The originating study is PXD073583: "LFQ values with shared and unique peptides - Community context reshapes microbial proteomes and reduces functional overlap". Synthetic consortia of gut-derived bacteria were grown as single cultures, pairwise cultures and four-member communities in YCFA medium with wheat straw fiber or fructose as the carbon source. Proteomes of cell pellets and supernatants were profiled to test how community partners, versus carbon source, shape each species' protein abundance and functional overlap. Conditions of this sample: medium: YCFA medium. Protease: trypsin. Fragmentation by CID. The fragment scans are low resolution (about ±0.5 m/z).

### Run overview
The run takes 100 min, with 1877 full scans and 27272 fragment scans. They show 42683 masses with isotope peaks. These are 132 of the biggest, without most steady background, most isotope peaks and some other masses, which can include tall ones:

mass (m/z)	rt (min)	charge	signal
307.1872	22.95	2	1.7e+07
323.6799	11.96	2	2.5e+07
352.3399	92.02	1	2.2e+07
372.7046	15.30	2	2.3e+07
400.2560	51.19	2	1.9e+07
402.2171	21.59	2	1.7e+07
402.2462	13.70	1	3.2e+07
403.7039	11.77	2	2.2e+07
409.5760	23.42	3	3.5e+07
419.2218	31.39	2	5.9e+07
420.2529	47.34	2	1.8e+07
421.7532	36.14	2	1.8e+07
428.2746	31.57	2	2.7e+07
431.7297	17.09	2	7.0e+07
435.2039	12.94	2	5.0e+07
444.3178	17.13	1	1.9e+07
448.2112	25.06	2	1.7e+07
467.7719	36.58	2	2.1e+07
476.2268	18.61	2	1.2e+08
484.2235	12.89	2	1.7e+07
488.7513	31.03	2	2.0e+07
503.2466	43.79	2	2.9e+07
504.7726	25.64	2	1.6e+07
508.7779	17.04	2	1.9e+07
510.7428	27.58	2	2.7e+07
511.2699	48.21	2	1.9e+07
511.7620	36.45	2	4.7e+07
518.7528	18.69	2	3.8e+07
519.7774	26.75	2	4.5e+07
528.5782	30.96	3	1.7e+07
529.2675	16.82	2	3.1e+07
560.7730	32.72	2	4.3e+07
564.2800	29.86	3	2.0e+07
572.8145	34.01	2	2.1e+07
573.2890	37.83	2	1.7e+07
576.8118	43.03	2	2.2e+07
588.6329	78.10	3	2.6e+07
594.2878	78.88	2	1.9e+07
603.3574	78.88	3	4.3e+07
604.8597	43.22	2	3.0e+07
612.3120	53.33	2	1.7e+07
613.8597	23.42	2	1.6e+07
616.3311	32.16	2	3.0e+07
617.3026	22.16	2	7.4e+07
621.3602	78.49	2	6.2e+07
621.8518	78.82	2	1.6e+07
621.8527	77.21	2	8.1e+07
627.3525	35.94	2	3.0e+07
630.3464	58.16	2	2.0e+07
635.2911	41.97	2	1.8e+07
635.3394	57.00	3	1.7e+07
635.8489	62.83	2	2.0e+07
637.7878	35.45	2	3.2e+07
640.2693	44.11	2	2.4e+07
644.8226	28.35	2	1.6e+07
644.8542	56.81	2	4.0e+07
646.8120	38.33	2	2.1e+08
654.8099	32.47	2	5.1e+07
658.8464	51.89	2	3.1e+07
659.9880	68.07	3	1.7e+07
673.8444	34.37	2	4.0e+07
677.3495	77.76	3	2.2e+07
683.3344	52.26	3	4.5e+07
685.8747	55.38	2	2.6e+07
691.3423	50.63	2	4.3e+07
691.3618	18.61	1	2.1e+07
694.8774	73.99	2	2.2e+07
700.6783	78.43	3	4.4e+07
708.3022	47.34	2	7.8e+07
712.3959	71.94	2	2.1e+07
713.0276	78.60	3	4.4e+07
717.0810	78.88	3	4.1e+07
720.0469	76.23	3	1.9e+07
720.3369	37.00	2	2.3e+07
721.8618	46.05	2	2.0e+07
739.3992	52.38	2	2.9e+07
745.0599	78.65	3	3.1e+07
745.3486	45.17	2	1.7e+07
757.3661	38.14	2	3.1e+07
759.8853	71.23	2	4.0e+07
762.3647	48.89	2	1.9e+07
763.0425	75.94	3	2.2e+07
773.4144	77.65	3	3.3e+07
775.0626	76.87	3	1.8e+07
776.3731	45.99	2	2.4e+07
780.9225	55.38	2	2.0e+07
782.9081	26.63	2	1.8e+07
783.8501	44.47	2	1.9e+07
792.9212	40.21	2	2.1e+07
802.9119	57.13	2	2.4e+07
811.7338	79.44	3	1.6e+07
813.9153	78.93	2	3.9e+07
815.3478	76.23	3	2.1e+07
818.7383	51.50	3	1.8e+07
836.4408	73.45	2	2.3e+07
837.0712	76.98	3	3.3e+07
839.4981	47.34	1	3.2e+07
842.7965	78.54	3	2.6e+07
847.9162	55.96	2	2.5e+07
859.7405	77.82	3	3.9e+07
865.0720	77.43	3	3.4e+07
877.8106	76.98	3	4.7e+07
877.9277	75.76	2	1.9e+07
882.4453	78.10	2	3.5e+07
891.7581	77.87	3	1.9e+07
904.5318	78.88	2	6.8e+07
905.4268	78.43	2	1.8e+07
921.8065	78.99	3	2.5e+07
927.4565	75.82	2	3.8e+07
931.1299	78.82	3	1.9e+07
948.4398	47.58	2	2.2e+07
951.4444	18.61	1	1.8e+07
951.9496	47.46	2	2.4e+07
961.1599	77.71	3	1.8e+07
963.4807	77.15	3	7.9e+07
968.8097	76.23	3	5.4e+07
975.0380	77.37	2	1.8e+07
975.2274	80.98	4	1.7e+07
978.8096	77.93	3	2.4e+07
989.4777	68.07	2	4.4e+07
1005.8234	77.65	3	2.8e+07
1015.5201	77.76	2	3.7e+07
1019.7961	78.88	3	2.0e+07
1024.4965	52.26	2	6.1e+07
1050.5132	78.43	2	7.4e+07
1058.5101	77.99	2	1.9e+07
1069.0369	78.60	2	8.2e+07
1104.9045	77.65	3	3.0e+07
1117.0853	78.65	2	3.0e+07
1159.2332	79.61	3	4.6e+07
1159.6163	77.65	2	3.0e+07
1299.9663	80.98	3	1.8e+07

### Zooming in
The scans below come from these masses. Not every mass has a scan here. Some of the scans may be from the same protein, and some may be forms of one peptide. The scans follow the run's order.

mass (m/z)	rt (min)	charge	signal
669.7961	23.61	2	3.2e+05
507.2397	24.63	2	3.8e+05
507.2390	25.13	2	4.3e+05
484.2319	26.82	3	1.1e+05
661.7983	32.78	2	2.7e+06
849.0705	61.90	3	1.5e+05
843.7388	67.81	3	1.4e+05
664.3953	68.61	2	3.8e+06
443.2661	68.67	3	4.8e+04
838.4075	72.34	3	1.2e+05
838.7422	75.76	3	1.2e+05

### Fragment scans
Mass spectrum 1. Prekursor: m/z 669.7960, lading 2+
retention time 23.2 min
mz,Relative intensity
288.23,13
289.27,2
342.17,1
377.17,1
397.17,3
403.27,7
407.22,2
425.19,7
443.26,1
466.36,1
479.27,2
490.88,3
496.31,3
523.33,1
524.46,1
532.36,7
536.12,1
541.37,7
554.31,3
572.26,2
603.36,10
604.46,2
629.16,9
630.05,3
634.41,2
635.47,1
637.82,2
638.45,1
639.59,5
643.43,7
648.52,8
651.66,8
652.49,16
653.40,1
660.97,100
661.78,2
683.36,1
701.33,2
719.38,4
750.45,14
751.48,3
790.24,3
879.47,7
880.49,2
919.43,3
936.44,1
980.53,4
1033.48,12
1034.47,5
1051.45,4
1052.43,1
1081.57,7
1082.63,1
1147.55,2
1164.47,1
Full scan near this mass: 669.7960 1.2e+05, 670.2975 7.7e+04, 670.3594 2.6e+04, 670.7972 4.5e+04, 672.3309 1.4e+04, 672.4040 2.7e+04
Interpretation: QETTEM(+15.99)AEDIR, 99%
Explained peaks:
288.23	y2
403.27	y3
532.36	y4
603.36	y5
750.45	y6
879.47	y7
980.53	y8
490.88	y8^2+
1081.57	y9
541.37	y9^2+
936.44	b8
1051.45	b9
719.38	b6-17
919.43	b8-17
1033.48	b9-18
660.97	parent-18^2+
604.46	y5 13C
751.48	y6 13C
880.49	y7 13C
1052.43	b9 13C
1082.63	y9 13C

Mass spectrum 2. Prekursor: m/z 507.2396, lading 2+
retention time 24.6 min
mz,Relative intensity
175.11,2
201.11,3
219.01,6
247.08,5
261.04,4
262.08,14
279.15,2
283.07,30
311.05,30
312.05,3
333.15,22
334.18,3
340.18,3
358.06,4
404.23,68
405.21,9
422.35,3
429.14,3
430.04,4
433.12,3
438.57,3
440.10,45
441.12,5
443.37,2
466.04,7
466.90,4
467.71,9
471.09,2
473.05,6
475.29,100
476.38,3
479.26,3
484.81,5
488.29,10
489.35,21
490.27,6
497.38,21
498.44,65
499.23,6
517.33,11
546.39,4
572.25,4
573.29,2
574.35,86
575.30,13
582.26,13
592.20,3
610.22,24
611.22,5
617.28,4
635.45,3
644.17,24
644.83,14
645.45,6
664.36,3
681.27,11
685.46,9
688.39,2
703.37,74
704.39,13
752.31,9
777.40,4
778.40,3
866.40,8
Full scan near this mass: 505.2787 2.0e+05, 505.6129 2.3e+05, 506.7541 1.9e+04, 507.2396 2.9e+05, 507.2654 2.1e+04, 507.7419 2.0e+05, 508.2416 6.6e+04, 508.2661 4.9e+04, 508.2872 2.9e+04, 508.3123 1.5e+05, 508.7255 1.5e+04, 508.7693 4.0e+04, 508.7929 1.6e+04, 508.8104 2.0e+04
Interpretation: M(+15.99)YEGIAASR, 99%
Explained peaks:
175.11	y1
262.08	y2
333.15	y3
404.23	y4
517.33	y5
574.35	y6
703.37	y7
866.40	y8
311.05	b2
440.10	b3
610.22	b5
681.27	b6
752.31	b7
592.20	b5-18
283.07	a2
582.26	a5
498.44	parent-18^2+
405.21	y4 13C
441.12	b3 13C
575.30	y6 13C
611.22	b5 13C
704.39	y7 13C

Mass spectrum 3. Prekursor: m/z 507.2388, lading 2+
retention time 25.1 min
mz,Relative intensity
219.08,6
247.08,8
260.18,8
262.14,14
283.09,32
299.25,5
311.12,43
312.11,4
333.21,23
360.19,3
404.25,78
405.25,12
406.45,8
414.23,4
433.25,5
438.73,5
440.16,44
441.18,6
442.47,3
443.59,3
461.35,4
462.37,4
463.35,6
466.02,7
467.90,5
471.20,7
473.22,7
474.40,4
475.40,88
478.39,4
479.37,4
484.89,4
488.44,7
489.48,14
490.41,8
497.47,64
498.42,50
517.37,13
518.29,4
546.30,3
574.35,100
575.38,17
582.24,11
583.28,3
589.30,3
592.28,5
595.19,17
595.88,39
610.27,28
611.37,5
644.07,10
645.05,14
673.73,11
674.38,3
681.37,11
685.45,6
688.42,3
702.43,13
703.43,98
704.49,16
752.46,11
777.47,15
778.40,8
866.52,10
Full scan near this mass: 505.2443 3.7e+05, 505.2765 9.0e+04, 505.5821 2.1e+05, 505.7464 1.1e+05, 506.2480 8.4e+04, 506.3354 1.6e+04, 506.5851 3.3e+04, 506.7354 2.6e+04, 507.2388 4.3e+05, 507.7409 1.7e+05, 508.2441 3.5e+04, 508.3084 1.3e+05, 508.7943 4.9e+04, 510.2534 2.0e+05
Same precursor as scan 2. Shared peaks include scan 2's b7, y2, y3, y4, y5, y6, y7 and y8.
Interpretation: M(+15.99)YEGIAASR, 99%
Explained peaks:
262.14	y2
333.21	y3
404.25	y4
517.37	y5
574.35	y6
703.43	y7
866.52	y8
311.12	b2
440.16	b3
610.27	b5
681.37	b6
752.46	b7
685.45	y7-18
592.28	b5-18
283.09	a2
582.24	a5
405.25	y4 13C
441.18	b3 13C
518.29	y5 13C
575.38	y6 13C
611.37	b5 13C
704.49	y7 13C

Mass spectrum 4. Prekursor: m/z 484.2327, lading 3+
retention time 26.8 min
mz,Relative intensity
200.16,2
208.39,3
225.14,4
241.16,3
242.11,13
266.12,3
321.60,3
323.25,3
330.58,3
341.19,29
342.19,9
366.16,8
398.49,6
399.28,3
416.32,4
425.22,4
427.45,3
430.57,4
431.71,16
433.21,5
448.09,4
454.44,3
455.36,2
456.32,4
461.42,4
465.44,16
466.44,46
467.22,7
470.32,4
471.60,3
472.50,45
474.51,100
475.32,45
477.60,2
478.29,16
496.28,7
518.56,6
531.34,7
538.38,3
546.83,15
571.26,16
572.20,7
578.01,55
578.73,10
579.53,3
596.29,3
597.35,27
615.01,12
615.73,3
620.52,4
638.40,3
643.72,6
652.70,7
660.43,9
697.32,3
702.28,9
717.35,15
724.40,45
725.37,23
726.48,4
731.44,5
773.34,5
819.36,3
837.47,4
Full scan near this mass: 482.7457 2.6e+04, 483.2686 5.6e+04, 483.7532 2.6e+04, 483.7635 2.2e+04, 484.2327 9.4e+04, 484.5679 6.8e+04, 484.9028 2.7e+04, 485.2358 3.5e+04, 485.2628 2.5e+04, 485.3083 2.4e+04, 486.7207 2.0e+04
Interpretation: QETTEMAEDIRK, 99%
Explained peaks:
416.32	y3
531.34	y4
660.43	y5
731.44	y6
366.16	y6^2+
431.71	y7^2+
496.28	y8^2+
546.83	y9^2+
597.35	y10^2+
341.19	b3-18
571.26	b5-18
702.28	b6-18
478.29	parent-18^3+

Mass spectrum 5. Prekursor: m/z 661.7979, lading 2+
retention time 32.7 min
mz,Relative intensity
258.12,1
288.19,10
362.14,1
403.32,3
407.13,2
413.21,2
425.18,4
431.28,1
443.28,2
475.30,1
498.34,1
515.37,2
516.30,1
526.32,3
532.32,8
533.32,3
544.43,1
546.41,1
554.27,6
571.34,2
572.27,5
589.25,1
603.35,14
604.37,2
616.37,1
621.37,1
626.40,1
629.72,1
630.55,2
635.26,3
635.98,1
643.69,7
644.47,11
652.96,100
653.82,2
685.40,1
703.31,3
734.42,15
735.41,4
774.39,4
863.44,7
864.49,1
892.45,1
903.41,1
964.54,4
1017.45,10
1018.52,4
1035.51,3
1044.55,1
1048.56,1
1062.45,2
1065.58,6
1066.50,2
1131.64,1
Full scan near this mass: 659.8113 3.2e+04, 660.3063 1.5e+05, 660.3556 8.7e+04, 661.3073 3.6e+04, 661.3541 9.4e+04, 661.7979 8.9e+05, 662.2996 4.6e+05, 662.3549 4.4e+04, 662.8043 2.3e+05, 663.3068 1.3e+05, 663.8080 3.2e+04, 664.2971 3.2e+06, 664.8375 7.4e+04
Compared with scan 1, this peptide measures about 16.00 Da lighter. Recurring here: that scan's y2, y3, y4 and y5. Moved by the same mass: that scan's b9 to 1035.51, y6 to 734.42, y7 to 863.44, y8 to 964.54, y9 to 1065.58.
Interpretation: QETTEMAEDIR, 99%
Explained peaks:
288.19	y2
403.32	y3
532.32	y4
603.35	y5
734.42	y6
863.44	y7
964.54	y8
1065.58	y9
1035.51	b9
515.37	y4-17
572.27	b5-17
703.31	b6-17
774.39	b7-17
1017.45	b9-18
652.96	parent-18^2+
604.37	y5 13C
735.41	y6 13C
864.49	y7 13C
1066.50	y9 13C

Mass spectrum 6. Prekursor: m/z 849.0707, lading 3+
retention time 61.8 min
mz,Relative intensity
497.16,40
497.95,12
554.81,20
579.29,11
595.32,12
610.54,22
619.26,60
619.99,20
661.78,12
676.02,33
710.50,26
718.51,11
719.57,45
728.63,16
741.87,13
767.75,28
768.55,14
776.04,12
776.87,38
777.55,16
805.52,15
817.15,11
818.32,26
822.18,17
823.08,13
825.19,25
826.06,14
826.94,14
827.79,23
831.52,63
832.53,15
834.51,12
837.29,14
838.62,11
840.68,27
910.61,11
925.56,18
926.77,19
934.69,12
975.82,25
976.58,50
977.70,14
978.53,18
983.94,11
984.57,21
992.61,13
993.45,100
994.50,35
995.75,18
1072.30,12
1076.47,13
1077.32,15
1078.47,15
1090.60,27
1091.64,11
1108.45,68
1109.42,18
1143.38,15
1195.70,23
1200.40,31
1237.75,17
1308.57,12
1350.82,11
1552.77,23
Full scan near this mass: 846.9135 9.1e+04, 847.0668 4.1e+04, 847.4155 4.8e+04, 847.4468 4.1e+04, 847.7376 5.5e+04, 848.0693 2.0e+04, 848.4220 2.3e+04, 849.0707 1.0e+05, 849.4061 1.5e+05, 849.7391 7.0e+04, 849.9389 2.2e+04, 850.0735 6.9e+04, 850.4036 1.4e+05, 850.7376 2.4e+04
Interpretation: EAQILEGHLVM(+15.99)ISDPAM(+15.99)VGEMDK, 90% or EAQILEGHLVM(+15.99)ISDPAMVGEM(+15.99)DK, 10%
Explained peaks, assuming the first:
579.29	y5
993.45	y9
497.16	y9^2+
1108.45	y10
554.81	y10^2+
1308.57	y12
728.63	y13^2+
834.51	y15^2+
1090.60	b10
1237.75	b11
619.26	b11^2+
1350.82	b12
676.02	b12^2+
719.57	b13^2+
1552.77	b14
776.87	b14^2+
934.69	b17^2+
983.94	b18^2+
1077.32	b20^2+
1200.40	b22^2+
610.54	b11-18^2+
710.50	b13-18^2+
925.56	b17-18^2+
994.50	y9 13C
1091.64	b10 13C
1109.42	y10 13C

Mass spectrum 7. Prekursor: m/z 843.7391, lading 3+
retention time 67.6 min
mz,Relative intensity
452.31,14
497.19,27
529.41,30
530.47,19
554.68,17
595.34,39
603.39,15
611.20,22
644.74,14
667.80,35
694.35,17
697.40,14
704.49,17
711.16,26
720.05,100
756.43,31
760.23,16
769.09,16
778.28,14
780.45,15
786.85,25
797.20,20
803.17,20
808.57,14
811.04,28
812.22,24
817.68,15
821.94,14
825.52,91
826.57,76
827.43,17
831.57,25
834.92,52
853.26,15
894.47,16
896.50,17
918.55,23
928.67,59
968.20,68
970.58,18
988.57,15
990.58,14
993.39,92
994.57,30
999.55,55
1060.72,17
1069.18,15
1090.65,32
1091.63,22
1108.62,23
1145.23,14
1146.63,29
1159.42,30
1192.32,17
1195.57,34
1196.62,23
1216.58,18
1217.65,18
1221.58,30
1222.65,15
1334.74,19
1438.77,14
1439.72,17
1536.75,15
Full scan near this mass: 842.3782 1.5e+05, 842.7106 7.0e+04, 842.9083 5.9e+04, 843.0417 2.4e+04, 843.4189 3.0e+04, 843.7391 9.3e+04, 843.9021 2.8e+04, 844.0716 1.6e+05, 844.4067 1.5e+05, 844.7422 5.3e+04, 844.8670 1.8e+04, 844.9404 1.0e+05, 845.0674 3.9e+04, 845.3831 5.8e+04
Compared with scan 6, the neutral mass is about 15.99 Da lighter. The peaks in common include scan 6's b10, y9 and y10. Moved by the same mass, divided by the ion's charge: that scan's b11 to 1221.58, b12 to 1334.74, b12^2+ to 667.80, b14 to 1536.75, b14^2+ to 769.09.
Interpretation: EAQILEGHLVMISDPAMVGEM(+15.99)DK, 99%
Explained peaks:
595.34	y5
694.35	y6
825.52	y7
896.50	y8
993.39	y9
1108.62	y10
1195.57	y11
1439.72	y13
1090.65	b10
1221.58	b11
1334.74	b12
667.80	b12^2+
1536.75	b14
769.09	b14^2+
853.26	b16^2+
918.55	b17^2+
968.20	b18^2+
808.57	b15-18^2+ or y7-17
817.68	b15^2+ or y15-18^2+
994.57	y9 13C
1091.63	b10 13C
1196.62	y11 13C
1222.65	b11 13C

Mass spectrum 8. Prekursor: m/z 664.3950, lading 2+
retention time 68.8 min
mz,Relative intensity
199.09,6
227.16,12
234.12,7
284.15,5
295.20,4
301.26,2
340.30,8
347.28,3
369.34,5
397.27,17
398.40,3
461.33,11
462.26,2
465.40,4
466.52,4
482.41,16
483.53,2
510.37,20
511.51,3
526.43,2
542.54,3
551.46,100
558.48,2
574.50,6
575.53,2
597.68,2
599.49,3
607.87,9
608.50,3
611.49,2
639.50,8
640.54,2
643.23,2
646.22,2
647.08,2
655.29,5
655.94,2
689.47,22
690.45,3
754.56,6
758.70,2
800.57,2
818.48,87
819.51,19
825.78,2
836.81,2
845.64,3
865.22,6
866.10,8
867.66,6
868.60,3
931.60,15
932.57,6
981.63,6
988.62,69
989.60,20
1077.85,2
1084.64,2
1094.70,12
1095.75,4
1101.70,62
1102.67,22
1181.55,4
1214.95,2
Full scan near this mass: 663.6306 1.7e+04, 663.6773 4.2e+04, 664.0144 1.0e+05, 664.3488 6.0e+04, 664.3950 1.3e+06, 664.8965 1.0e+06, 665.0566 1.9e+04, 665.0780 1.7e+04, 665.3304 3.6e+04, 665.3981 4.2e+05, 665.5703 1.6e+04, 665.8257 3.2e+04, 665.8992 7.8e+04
Interpretation: ILLGIEDINISK, 99%
Explained peaks:
234.12	y2
347.28	y3
461.33	y4
574.50	y5
689.47	y6
818.48	y7
931.60	y8
466.52	y8^2+
988.62	y9
1101.70	y10
551.46	y10^2+
607.87	y11^2+
227.16	b2
340.30	b3
397.27	b4
510.37	b5
639.50	b6
754.56	b7
867.66	b8
981.63	b9
1094.70	b10
800.57	y7-18
369.34	a4
482.41	a5
398.40	b4 13C
462.26	y4 13C
511.51	b5 13C
575.53	y5 13C
640.54	b6 13C
690.45	y6 13C
819.51	y7 13C
868.60	b8 13C
932.57	y8 13C
989.60	y9 13C
1095.75	b10 13C
1102.67	y10 13C

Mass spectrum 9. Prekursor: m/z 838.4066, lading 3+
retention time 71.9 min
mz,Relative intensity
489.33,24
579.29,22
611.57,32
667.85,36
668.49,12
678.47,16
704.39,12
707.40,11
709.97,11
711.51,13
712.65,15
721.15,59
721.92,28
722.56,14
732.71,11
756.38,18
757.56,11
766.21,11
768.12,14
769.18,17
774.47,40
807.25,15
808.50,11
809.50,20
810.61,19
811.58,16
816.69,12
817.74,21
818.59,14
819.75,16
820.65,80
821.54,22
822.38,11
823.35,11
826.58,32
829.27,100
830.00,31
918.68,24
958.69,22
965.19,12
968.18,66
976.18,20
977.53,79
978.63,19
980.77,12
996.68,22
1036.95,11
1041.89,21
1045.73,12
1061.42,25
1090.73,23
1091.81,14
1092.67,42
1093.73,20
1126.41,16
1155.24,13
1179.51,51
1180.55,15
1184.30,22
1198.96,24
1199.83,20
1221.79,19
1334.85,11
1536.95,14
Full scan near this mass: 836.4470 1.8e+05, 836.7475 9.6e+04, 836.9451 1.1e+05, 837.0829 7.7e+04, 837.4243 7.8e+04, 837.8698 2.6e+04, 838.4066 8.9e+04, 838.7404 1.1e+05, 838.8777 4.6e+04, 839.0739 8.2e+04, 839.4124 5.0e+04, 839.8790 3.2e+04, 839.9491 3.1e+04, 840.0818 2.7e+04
Compared with scan 7, the neutral mass is about 16.00 Da lighter. Recurring here: that scan's b10, b11, b12, b12^2+, b14, b14^2+, b17^2+ and b18^2+. Shifted by that mass: scan 7's y5 to 579.29, y6 to 678.47, y7 to 809.50, y9 to 977.53, y10 to 1092.67.
Interpretation: EAQILEGHLVMISDPAMVGEMDK, 99%
Explained peaks:
579.29	y5
678.47	y6
809.50	y7
977.53	y9
489.33	y9^2+
1092.67	y10
1179.51	y11
712.65	y13^2+
1036.95	y19^2+
1090.73	b10
1221.79	b11
611.57	b11^2+
1334.85	b12
667.85	b12^2+
711.51	b13^2+
1536.95	b14
769.18	b14^2+
817.74	b15^2+
918.68	b17^2+
968.18	b18^2+
996.68	b19^2+
1061.42	b20^2+
1184.30	b22^2+
978.63	y9 13C
1091.81	b10 13C
1093.73	y10 13C
1180.55	y11 13C

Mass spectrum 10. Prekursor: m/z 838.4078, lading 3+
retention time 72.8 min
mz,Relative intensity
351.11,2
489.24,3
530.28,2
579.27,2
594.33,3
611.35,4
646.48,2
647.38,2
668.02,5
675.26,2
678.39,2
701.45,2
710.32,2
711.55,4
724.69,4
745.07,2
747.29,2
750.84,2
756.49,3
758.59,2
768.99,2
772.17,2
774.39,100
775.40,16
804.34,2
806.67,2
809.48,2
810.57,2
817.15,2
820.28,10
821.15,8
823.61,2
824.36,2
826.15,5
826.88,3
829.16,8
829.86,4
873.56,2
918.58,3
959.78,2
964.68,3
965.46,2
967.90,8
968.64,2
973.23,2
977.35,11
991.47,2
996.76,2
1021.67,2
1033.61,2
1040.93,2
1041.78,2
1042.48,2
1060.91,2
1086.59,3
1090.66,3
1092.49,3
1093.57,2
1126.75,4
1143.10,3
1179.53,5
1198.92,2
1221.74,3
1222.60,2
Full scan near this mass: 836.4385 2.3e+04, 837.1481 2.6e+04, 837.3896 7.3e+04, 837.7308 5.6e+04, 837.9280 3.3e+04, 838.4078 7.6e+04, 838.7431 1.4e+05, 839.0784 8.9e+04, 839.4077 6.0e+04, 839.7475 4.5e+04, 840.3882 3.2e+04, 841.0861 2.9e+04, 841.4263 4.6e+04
The same precursor as scan 9. Shared peaks include scan 9's b14^2+, b17^2+, b19^2+, y5, y6, y9, y10 and y11.
Interpretation: EAQILEGHLVMISDPAMVGEMDK, 99%
Explained peaks:
579.27	y5
678.39	y6
977.35	y9
1092.49	y10
1179.53	y11
1090.66	b10
1221.74	b11
611.35	b11^2+
668.02	b12^2+
711.55	b13^2+
768.99	b14^2+
918.58	b17^2+
996.76	b19^2+
1126.75	b21^2+
1093.57	y10 13C
1222.60	b11 13C

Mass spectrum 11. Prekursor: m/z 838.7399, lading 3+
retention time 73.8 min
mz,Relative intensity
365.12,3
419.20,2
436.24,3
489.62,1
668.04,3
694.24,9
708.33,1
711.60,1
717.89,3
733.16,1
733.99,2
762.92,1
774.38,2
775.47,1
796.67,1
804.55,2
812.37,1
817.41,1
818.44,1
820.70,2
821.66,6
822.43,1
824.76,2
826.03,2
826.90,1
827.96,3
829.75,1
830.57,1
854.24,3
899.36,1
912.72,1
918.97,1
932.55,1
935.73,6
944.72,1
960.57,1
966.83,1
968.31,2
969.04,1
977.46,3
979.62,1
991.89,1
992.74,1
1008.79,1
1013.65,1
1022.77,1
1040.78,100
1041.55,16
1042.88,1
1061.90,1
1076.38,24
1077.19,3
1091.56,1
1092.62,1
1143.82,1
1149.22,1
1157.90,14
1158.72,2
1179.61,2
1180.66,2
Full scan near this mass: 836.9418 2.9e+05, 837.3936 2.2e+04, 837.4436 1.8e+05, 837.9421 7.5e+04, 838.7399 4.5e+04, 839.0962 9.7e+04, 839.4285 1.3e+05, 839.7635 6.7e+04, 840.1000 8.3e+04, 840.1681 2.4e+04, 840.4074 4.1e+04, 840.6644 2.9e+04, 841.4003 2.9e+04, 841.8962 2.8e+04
Interpretation: EAQILEGHLVMISDPAMVGEMDK picked at isotope +1, 50% or EAQ(+0.98)ILEGHLVMISDPAMVGEMDK, 25%
Explained peaks, assuming the first:
977.46	y9
668.04	b12^2+
968.31	b18^2+

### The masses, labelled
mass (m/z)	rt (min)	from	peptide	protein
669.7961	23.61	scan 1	QETTEM(+15.99)AEDIR	Phosphoenolpyruvate-protein phosphotransferase (A0A1M5TQV7)
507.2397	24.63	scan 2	M(+15.99)YEGIAASR	Phosphoenolpyruvate-protein phosphotransferase (A0A1M5TQV7)
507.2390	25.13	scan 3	M(+15.99)YEGIAASR	Phosphoenolpyruvate-protein phosphotransferase (A0A1M5TQV7)
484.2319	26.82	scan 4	QETTEMAEDIRK	Phosphoenolpyruvate-protein phosphotransferase (A0A1M5TQV7)
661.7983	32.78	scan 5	QETTEMAEDIR	Phosphoenolpyruvate-protein phosphotransferase (A0A1M5TQV7)
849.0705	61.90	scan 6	EAQILEGHLVM(+15.99)ISDPAM(+15.99)VGEMDK (site uncertain)	Phosphoenolpyruvate-protein phosphotransferase (A0A1M5TQV7)
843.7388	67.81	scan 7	EAQILEGHLVMISDPAMVGEM(+15.99)DK	Phosphoenolpyruvate-protein phosphotransferase (A0A1M5TQV7)
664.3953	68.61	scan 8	ILLGIEDINISK	Phosphoenolpyruvate-protein phosphotransferase (A0A1M5TQV7)
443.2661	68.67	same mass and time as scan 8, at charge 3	ILLGIEDINISK	Phosphoenolpyruvate-protein phosphotransferase (A0A1M5TQV7)
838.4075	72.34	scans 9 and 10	EAQILEGHLVMISDPAMVGEMDK	Phosphoenolpyruvate-protein phosphotransferase (A0A1M5TQV7)
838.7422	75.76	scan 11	EAQILEGHLVMISDPAMVGEMDK picked at isotope +1 (uncertain)	Phosphoenolpyruvate-protein phosphotransferase (A0A1M5TQV7), if the peptide is right

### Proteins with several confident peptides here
- Scans 1, 2, 3, 4, 5, 6, 7, 8, 9 and 10: 5 peptides of Phosphoenolpyruvate-protein phosphotransferase (SAMN02745229_00590, A0A1M5TQV7, Butyrivibrio fibrisolvens). These scans cover residues 1-9, 50-61, 67-89 and 137-148 of its 568 residues. Scan 11 may belong here too.